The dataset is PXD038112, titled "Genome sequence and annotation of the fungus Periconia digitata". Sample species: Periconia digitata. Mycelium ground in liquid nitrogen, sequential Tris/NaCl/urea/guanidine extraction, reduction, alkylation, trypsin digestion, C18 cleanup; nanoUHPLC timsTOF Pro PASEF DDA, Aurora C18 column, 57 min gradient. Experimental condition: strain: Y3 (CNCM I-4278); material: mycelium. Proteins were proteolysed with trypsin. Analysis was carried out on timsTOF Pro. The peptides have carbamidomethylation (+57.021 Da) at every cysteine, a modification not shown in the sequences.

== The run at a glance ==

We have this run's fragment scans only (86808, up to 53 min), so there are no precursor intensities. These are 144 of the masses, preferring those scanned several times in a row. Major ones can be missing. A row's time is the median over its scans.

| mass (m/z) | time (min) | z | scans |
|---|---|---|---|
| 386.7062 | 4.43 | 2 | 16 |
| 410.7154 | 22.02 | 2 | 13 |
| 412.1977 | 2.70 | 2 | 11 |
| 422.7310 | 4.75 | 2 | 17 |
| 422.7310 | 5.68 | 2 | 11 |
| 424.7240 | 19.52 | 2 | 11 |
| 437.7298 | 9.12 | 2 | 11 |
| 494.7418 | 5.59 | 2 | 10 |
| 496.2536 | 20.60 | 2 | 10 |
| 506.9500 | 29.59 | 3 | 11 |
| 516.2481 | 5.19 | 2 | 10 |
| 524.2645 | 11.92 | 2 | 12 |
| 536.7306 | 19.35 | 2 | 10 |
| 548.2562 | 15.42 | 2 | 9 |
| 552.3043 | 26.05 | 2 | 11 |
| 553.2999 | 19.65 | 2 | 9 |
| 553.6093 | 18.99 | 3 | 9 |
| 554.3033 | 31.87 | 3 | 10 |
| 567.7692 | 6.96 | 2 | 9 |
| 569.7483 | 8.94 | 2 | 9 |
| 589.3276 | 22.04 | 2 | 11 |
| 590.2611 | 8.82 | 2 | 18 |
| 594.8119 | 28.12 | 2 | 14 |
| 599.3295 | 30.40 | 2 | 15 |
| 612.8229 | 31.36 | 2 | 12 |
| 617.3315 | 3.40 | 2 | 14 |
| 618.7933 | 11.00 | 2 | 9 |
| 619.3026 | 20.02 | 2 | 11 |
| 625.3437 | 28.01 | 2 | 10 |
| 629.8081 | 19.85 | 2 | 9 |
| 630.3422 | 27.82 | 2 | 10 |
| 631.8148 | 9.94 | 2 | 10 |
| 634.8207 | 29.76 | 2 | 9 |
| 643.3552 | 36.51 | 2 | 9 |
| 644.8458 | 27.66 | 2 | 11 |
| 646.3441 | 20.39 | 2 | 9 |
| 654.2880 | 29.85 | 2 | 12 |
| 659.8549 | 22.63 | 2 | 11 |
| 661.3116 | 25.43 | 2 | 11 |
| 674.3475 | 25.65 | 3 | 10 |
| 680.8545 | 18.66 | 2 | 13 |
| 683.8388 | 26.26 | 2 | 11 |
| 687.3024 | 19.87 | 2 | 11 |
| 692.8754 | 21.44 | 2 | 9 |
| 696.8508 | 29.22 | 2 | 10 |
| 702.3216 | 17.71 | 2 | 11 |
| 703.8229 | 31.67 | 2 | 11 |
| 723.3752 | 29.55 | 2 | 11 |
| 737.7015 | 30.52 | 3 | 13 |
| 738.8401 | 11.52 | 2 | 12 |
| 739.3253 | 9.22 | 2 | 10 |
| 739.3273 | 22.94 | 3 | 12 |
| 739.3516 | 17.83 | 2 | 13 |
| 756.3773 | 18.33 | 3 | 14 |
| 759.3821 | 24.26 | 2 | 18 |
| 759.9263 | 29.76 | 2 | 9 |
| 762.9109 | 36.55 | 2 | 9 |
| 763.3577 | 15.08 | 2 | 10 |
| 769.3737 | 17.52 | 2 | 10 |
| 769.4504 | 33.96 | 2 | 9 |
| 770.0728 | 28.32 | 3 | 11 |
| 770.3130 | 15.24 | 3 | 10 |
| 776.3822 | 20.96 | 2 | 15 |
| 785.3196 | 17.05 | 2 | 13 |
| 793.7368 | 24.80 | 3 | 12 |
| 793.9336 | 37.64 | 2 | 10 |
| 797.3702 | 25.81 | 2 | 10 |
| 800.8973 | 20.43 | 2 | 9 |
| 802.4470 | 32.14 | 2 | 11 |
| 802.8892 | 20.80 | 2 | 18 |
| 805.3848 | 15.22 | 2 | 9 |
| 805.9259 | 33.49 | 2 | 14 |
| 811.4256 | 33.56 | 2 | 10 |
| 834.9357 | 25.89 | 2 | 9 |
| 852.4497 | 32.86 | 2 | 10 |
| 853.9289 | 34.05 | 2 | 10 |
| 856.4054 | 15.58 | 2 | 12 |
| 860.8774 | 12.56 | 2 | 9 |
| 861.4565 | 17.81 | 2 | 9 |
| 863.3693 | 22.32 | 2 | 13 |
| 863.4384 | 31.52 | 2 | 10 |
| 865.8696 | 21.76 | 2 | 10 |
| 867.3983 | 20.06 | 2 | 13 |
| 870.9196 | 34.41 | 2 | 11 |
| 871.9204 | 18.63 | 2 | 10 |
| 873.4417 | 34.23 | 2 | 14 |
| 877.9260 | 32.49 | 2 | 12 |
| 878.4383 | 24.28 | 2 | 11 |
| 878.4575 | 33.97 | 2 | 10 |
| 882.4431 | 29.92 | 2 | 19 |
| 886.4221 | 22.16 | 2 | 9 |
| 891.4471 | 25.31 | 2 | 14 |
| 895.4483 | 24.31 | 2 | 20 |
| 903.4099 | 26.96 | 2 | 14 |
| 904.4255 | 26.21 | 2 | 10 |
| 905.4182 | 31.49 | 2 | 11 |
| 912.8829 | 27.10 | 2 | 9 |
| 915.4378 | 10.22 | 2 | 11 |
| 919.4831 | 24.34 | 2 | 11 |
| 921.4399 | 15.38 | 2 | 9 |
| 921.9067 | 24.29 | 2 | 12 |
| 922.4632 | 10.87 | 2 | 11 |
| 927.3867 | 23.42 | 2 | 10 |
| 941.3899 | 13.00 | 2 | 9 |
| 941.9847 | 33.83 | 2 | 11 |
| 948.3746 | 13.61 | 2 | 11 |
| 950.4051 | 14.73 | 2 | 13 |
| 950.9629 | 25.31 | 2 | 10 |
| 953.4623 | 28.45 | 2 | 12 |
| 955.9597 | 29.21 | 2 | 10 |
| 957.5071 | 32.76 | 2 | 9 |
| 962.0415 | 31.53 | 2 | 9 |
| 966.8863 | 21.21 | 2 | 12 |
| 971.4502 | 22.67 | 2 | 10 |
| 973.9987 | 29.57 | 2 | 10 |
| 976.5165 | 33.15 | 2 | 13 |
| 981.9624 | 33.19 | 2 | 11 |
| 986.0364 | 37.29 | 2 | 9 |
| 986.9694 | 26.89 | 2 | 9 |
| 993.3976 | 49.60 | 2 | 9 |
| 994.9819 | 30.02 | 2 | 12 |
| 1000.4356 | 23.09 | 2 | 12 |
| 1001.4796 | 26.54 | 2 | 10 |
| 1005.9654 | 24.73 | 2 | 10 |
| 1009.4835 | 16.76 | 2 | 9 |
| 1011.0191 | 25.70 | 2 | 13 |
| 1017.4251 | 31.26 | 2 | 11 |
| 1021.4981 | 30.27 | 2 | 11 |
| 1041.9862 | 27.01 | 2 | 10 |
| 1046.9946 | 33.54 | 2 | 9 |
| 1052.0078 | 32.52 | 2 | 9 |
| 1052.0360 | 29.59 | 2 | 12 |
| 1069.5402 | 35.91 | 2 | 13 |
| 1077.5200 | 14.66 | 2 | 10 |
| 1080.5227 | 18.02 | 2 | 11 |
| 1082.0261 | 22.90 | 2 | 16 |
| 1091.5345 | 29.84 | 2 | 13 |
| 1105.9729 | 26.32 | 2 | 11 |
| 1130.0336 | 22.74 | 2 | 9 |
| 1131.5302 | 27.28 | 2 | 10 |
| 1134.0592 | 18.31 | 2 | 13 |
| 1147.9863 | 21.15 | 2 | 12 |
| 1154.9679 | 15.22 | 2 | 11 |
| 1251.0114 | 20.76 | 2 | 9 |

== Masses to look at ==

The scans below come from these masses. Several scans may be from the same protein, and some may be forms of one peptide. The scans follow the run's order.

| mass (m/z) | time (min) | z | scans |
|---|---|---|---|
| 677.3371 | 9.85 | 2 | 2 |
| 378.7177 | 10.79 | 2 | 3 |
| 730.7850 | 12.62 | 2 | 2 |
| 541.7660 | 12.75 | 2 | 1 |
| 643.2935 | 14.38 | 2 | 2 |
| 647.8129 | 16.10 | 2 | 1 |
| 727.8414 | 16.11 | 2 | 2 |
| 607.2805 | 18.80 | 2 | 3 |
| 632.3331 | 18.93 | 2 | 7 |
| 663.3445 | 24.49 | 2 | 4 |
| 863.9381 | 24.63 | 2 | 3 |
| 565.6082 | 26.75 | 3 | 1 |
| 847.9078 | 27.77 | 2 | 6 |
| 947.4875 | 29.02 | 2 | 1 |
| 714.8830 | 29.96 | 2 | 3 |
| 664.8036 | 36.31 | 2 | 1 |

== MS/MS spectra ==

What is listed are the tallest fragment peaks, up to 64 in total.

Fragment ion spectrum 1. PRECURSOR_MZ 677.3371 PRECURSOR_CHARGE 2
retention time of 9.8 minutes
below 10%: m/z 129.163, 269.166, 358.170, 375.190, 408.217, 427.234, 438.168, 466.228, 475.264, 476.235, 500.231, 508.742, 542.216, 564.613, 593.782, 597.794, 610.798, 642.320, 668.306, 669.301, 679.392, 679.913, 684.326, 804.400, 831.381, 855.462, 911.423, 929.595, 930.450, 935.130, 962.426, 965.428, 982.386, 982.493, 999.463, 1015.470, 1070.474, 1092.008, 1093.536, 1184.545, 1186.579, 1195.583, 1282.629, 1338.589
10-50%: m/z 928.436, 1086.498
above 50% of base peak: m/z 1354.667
Leading candidate: APVASPNQDVNNK
Chance of being right: 0.99
From: Vacuolar protein sorting-associated protein 27 (PDIGIT_LOCUS4740, A0A9W4UCE3)
Peaks accounted for: y3 (375.19) | y7 (831.38) | y8 (928.44) | y9 (1015.47) | y10 (1086.50) | y12 (1282.63) | b11 (1093.54) | y3-NH3 (358.17) | y8-NH3 (911.42) | b5-H2O (408.22)

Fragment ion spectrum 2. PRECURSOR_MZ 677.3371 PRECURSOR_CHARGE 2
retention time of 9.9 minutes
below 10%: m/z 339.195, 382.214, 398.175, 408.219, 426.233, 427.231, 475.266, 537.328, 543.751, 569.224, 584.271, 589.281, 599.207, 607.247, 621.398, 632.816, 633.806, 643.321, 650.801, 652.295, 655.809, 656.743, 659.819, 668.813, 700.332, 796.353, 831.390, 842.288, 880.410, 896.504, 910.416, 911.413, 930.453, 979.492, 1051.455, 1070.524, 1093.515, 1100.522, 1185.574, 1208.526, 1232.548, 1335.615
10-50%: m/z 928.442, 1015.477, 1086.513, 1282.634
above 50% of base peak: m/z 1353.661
Same precursor as scan 1 and at about the same time. The peaks in common include that scan's b11, y7, y8, y9, y10 and y12.
Leading candidate: APVASPNQDVNNK
Chance of being right: 0.99
From: Vacuolar protein sorting-associated protein 27 (PDIGIT_LOCUS4740, A0A9W4UCE3)
Peaks accounted for: y7 (831.39) | y8 (928.44) | y9 (1015.48) | y10 (1086.51) | y11 (1185.57) | y12 (1282.63) | b5 (426.23) | b9 (880.41) | b11 (1093.52) | y8-NH3 (911.41) | y12-H2O^2+ (632.82) | b5-H2O (408.22) | prec (1353.66)

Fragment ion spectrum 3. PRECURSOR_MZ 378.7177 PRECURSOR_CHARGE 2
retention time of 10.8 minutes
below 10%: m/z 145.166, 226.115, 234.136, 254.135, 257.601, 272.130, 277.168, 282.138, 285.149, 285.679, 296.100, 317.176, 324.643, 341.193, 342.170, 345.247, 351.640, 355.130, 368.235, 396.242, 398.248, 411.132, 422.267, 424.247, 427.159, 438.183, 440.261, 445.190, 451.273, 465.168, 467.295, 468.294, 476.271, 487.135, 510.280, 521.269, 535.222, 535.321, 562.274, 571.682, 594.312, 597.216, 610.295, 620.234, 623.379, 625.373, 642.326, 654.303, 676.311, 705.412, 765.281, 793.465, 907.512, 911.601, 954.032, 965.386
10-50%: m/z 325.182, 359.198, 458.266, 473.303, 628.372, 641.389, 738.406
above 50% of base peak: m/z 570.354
Leading candidate: no peptide assigned

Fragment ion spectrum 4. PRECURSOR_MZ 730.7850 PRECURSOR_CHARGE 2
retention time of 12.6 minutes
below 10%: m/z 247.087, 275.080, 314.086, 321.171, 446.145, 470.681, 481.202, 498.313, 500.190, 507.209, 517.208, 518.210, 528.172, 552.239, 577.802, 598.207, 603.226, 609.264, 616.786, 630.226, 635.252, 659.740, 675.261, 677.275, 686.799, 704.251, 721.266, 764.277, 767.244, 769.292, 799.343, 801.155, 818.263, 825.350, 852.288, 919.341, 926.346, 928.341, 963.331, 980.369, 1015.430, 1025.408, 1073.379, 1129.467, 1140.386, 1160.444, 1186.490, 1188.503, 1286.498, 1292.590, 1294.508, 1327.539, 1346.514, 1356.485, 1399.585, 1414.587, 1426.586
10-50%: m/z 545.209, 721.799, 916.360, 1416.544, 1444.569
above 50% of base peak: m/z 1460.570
Leading candidate: NCGNVFCGACSSK
Chance of being right: 0.99
From: Vacuolar protein sorting-associated protein 27 (PDIGIT_LOCUS4740, A0A9W4UCE3)
Peaks accounted for: y3 (321.17) | y4 (481.20) | y5 (552.24) | y6 (609.26) | y7 (769.29) | y8 (916.36) | y9 (1015.43) | y10 (1129.47) | y11 (1186.49) | y12 (1346.51) | b2 (275.08) | b4 (446.15) | b5 (545.21) | b9 (980.37) | b10 (1140.39) | b3-H2O (314.09) | b6-NH3 (675.26) | b9-NH3 (963.33) | a2 (247.09) | prec (1460.57)

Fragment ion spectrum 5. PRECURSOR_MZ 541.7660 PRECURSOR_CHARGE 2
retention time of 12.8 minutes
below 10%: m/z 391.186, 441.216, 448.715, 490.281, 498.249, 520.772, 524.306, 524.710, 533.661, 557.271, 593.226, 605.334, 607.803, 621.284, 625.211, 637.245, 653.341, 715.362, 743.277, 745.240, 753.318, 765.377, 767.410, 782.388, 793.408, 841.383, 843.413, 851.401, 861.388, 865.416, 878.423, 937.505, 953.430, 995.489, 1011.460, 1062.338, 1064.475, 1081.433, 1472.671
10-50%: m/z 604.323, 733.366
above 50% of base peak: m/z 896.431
Leading candidate: SVYENETLK
Chance of being right: 0.95
From: Uncharacterized protein (PDIGIT_LOCUS7883, A0A9W4UGB2)
Peaks accounted for: y4 (490.28) | y5 (604.32) | y6 (733.37) | y7 (896.43) | y7^2+ (448.72) | y8 (995.49) | y8^2+ (498.25) | y6-H2O (715.36) | y7-H2O (878.42)

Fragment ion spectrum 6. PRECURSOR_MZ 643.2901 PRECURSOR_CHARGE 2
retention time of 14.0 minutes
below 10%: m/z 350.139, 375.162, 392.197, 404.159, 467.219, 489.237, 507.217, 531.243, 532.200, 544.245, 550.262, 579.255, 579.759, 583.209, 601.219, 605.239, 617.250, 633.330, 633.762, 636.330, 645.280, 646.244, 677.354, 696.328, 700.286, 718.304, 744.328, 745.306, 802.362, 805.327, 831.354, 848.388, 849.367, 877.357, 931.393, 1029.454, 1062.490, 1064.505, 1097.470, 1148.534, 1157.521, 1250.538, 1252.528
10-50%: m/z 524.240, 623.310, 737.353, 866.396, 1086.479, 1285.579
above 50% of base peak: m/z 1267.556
Leading candidate: QAGYENVGEYR
Chance of being right: 0.99
From: Rhodanese domain-containing protein (PDIGIT_LOCUS7147, A0A9W4UGX8)
Peaks accounted for: y3 (467.22) | y4 (524.24) | y5 (623.31) | y6 (737.35) | y7 (866.40) | y8 (1029.45) | y9 (1086.48) | y10 (1157.52) | y10^2+ (579.26) | y4-NH3 (507.22) | y7-H2O (848.39) | y7-NH3 (849.37) | b5-NH3 (532.20) | b6-NH3 (646.24) | b7-H2O (744.33) | b7-NH3 (745.31) | prec (1285.58)

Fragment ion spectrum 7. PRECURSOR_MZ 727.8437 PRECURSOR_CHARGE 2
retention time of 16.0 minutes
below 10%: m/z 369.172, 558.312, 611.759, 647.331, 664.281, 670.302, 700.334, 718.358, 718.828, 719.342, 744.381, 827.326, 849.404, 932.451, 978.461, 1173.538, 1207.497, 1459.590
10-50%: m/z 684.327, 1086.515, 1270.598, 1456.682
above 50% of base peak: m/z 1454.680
Leading candidate: SPPSPGGMGEPSGGIK
Chance of being right: 0.90
From: Rhodanese domain-containing protein (PDIGIT_LOCUS7147, A0A9W4UGX8)
Peaks accounted for: y8 (744.38) | y12 (1086.52) | y13 (1173.54) | y14 (1270.60) | y15^2+ (684.33) | b4 (369.17) | prec (1454.68)

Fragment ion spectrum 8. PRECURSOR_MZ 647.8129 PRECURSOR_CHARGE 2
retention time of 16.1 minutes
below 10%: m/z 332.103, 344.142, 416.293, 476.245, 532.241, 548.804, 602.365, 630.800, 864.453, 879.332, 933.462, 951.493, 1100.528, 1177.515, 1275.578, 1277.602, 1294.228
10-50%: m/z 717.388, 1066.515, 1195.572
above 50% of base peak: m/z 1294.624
Leading candidate: VEDSFDADLKR
Chance of being right: 0.99
From: Vacuolar protein sorting-associated protein 27 (PDIGIT_LOCUS4740, A0A9W4UCE3)
Peaks accounted for: y3 (416.29) | y5 (602.37) | y6 (717.39) | y7 (864.45) | y8 (951.49) | y8^2+ (476.25) | y9 (1066.52) | y10 (1195.57) | b3 (344.14) | b8 (879.33) | y8-H2O (933.46) | prec (1294.62)

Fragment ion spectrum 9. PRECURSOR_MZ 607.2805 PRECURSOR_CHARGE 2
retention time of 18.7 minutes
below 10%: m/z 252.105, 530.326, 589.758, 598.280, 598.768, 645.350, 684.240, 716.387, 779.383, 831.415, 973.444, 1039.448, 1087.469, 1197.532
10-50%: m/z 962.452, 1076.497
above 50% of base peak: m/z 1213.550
Leading candidate: HNMDADELLR
Chance of being right: 0.99
From: Uncharacterized protein (PDIGIT_LOCUS7883, A0A9W4UGB2)
Peaks accounted for: y4 (530.33) | y5 (645.35) | y6 (716.39) | y7 (831.42) | y8 (962.45) | y9 (1076.50) | b2 (252.11) | b6 (684.24) | b9 (1039.45) | prec-H2O^2+ (598.28) | prec-NH3^2+ (598.77) | prec (1213.55)

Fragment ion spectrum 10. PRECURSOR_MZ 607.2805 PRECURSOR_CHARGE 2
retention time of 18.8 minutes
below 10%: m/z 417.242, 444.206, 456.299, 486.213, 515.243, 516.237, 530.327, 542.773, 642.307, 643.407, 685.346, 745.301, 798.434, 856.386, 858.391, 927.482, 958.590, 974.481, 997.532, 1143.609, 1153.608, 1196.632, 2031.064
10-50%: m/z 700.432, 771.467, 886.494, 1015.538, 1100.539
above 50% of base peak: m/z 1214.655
Leading candidate: HNMDADELLR
Chance of being right: 0.60
Competing matches: something unlisted 0.40
From: Uncharacterized protein (PDIGIT_LOCUS7883, A0A9W4UGB2), if the peptide is right
Peaks accounted for: y4 (530.33)
Apparently also in the isolation window: AKEDAGIIELR (2+), giving b4 (444.21) | b5 (515.24) | y6 (700.43) | y7 (771.47) | b8 (798.43) | y8 (886.49) | b9 (927.48) | y9 (1015.54)

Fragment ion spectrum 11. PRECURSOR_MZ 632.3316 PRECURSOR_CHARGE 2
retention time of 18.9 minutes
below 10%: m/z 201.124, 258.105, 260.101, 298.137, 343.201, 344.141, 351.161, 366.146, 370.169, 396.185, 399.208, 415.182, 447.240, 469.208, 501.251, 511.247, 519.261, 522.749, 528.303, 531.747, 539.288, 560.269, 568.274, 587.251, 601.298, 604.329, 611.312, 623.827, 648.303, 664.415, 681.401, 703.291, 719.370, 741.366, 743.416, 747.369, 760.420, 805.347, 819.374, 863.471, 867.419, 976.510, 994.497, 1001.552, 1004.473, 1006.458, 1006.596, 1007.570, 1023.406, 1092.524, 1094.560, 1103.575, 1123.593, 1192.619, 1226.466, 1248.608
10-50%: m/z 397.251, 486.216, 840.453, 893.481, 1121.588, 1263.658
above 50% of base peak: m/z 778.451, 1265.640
Leading candidate: AADLDPANVHIK
Chance of being right: 0.99
From: TPR-like protein (PDIGIT_LOCUS12772, A0A9W4UP95)
Peaks accounted for: y3 (397.25) | y6 (681.40) | y7 (778.45) | y8 (893.48) | y8^2+ (447.24) | y10 (1121.59) | y11 (1192.62) | b3 (258.11) | b5 (486.22) | b9 (867.42) | b10 (1004.47) | y10-H2O (1103.58) | prec-NH3^2+ (623.83) | prec (1263.66) | internal-DLD (344.14) | internal-ADLD (415.18) | internal-PANVH (519.26)

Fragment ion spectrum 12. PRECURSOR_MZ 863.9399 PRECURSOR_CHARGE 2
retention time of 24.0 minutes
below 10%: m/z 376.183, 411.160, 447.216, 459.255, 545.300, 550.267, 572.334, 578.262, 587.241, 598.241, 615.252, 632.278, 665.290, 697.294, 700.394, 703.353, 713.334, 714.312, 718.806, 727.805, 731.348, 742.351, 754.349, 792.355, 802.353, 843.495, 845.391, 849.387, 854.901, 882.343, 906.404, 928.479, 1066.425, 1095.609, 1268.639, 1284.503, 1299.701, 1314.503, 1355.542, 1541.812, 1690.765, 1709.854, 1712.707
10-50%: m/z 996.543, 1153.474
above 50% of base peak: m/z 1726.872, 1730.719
Leading candidate: GQGNAGFVPQAQLPSQK
Chance of being right: 0.90
From: Vacuolar protein sorting-associated protein 27 (PDIGIT_LOCUS4740, A0A9W4UCE3)
Peaks accounted for: y4 (459.26) | y5 (572.33) | y6 (700.39) | y9 (996.54) | y10 (1095.61) | y12 (1299.70) | y15 (1541.81) | b7 (632.28) | b8 (731.35) | b13 (1268.64) | b5-NH3 (411.16) | b7-NH3 (615.25) | b8-H2O (713.33) | b8-NH3 (714.31) | a8 (703.35) | prec (1726.87)

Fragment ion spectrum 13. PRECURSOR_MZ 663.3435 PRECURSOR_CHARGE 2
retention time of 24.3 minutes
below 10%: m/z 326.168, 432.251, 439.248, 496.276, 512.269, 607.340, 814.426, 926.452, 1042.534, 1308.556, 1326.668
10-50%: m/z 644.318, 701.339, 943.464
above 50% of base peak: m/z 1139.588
Leading candidate: unknown

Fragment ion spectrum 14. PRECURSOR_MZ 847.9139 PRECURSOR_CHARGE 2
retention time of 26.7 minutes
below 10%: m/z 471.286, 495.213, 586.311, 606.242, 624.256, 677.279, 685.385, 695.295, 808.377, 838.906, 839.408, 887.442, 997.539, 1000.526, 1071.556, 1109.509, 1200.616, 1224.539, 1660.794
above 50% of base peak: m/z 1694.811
Leading candidate: EHDIEAISDVDPNLK
Chance of being right: 0.99
From: Rhodanese domain-containing protein (PDIGIT_LOCUS7147, A0A9W4UGX8)
Peaks accounted for: y4 (471.29) | y5 (586.31) | y6 (685.39) | y8 (887.44) | y9 (1000.53) | y10 (1071.56) | y11 (1200.62) | b4 (495.21) | b5 (624.26) | b6 (695.30) | b7 (808.38) | b10 (1109.51) | b11 (1224.54) | b5-H2O (606.24) | b6-H2O (677.28) | prec-H2O^2+ (838.91) | prec-NH3^2+ (839.41) | prec (1694.81)

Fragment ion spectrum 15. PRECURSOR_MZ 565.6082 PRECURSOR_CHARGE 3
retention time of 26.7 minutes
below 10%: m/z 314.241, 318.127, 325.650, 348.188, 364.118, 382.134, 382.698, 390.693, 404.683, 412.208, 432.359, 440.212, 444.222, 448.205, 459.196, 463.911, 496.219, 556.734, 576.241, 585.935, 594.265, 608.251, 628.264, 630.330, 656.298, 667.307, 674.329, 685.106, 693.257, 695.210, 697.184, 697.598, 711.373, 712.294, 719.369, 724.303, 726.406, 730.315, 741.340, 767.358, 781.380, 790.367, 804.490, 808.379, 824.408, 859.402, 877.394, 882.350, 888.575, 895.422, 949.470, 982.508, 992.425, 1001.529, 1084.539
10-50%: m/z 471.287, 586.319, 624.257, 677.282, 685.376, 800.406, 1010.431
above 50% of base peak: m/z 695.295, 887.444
The same neutral mass as scan 14, at another charge and at about the same time. Shared peaks include that scan's b5, b6, b7, y4, y5, y6 and y8.
Leading candidate: EHDIEAISDVDPNLK
Chance of being right: 0.99
From: Rhodanese domain-containing protein (PDIGIT_LOCUS7147, A0A9W4UGX8)
Peaks accounted for: y4 (471.29) | y5 (586.32) | y6 (685.38) | y7 (800.41) | y8 (887.44) | y8^2+ (444.22) | b3 (382.13) | b5 (624.26) | b6 (695.30) | b7 (808.38) | b8 (895.42) | b8^2+ (448.21) | b9 (1010.43) | y9-H2O (982.51) | b3-H2O (364.12) | b6-H2O (677.28) | b7-H2O (790.37) | b8-H2O (877.39) | b9-H2O (992.43) | internal-DPNL (440.21)

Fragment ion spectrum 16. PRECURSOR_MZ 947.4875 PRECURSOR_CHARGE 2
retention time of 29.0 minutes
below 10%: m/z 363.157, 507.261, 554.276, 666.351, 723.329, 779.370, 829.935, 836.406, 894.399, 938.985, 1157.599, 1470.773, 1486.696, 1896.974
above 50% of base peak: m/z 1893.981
Leading candidate: NPNVQLAALHLTDTCVK
Chance of being right: 0.90
From: Vacuolar protein sorting-associated protein 27 (PDIGIT_LOCUS4740, A0A9W4UCE3)
Peaks accounted for: y4 (507.26) | y6 (723.33) | y7 (836.41) | y10 (1157.60) | b6 (666.35) | b14-H2O (1470.77) | prec-NH3^2+ (938.99) | prec (1893.98)

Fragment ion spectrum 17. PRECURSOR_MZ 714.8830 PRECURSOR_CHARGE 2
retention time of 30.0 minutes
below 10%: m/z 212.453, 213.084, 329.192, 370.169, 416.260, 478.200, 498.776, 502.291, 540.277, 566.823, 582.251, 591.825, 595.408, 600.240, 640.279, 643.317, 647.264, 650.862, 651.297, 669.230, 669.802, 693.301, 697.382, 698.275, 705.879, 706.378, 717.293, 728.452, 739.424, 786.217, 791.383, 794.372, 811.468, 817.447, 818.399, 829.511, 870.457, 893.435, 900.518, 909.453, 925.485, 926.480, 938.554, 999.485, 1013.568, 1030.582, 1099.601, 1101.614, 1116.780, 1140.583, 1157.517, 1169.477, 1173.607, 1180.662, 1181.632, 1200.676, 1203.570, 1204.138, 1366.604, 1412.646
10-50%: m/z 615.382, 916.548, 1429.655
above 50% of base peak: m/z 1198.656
Leading candidate: ETPANSTLLIDVR
Chance of being right: 0.99
From: Rhodanese domain-containing protein (PDIGIT_LOCUS7147, A0A9W4UGX8)
Peaks accounted for: y4 (502.29) | y5 (615.38) | y6 (728.45) | y7 (829.51) | y8 (916.55) | y9 (1030.58) | y10 (1101.61) | y11 (1198.66) | y9-NH3 (1013.57) | y11-H2O (1180.66) | y11-NH3 (1181.63) | b2-H2O (213.08) | b6-H2O (582.25) | b9-H2O (909.45) | prec-H2O^2+ (705.88) | prec-NH3^2+ (706.38) | internal-PANS (370.17)

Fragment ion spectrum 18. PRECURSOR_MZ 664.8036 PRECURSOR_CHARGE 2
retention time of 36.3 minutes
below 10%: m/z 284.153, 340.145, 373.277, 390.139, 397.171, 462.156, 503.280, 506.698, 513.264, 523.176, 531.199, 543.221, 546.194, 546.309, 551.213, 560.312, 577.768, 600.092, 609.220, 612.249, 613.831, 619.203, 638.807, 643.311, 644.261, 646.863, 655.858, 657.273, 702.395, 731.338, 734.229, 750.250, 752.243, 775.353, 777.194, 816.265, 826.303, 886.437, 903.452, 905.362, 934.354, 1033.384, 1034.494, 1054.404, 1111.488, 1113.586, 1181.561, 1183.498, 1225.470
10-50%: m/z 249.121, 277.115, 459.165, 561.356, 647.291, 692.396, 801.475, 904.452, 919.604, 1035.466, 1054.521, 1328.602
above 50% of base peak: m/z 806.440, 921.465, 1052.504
Leading candidate: EFMDNMTSLLK
Chance of being right: 0.99
From: Vacuolar protein sorting-associated protein 27 (PDIGIT_LOCUS4740, A0A9W4UCE3)
Peaks accounted for: y3 (373.28) | y5 (561.36) | y6 (692.40) | y7 (806.44) | y8 (921.47) | y9 (1052.50) | b2 (277.12) | b4 (523.18) | y8-H2O (903.45) | y9-H2O (1034.49) | y9-NH3 (1035.47) | y10-H2O (1181.56) | b3-H2O (390.14) | b6-H2O (750.25) | a2 (249.12)

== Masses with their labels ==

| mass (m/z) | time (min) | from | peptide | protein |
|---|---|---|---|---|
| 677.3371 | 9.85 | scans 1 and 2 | APVASPNQDVNNK | Vacuolar protein sorting-associated protein 27 (A0A9W4UCE3) |
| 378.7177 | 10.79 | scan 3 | unlabelled | - |
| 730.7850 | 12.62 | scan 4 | NCGNVFCGACSSK | Vacuolar protein sorting-associated protein 27 (A0A9W4UCE3) |
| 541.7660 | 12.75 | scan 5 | SVYENETLK | Uncharacterized protein (A0A9W4UGB2) |
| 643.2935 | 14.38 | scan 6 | QAGYENVGEYR | Rhodanese domain-containing protein (A0A9W4UGX8) |
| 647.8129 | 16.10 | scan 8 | VEDSFDADLKR | Vacuolar protein sorting-associated protein 27 (A0A9W4UCE3) |
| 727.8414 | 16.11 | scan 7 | SPPSPGGMGEPSGGIK | Rhodanese domain-containing protein (A0A9W4UGX8) |
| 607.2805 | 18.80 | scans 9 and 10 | HNMDADELLR | Uncharacterized protein (A0A9W4UGB2) |
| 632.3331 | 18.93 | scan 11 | AADLDPANVHIK | TPR-like protein (A0A9W4UP95) |
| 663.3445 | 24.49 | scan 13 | unlabelled | - |
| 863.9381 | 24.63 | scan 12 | GQGNAGFVPQAQLPSQK | Vacuolar protein sorting-associated protein 27 (A0A9W4UCE3) |
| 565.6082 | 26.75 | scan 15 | EHDIEAISDVDPNLK | Rhodanese domain-containing protein (A0A9W4UGX8) |
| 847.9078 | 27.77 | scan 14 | EHDIEAISDVDPNLK | Rhodanese domain-containing protein (A0A9W4UGX8) |
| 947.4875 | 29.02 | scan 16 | NPNVQLAALHLTDTCVK | Vacuolar protein sorting-associated protein 27 (A0A9W4UCE3) |
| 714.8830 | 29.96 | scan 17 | ETPANSTLLIDVR | Rhodanese domain-containing protein (A0A9W4UGX8) |
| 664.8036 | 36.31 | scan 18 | EFMDNMTSLLK | Vacuolar protein sorting-associated protein 27 (A0A9W4UCE3) |

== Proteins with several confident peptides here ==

- Scans 1, 2, 4, 8, 12, 16 and 18: 6 peptides of Vacuolar protein sorting-associated protein 27 (PDIGIT_LOCUS4740, A0A9W4UCE3). These scans cover residues 60-76, 90-113, 191-203, 260-270 and 281-297 of its 755 residues.
- Scans 5 and 9: 2 peptides of Uncharacterized protein (PDIGIT_LOCUS7883, A0A9W4UGB2). These scans cover residues 267-275 and 437-446 of its 500 residues. Scan 10 may belong here too.
- Scans 6, 7, 14, 15 and 17: 4 peptides of Rhodanese domain-containing protein (PDIGIT_LOCUS7147, A0A9W4UGX8). These scans cover residues 80-92, 158-168 and 184-214 of its 229 residues.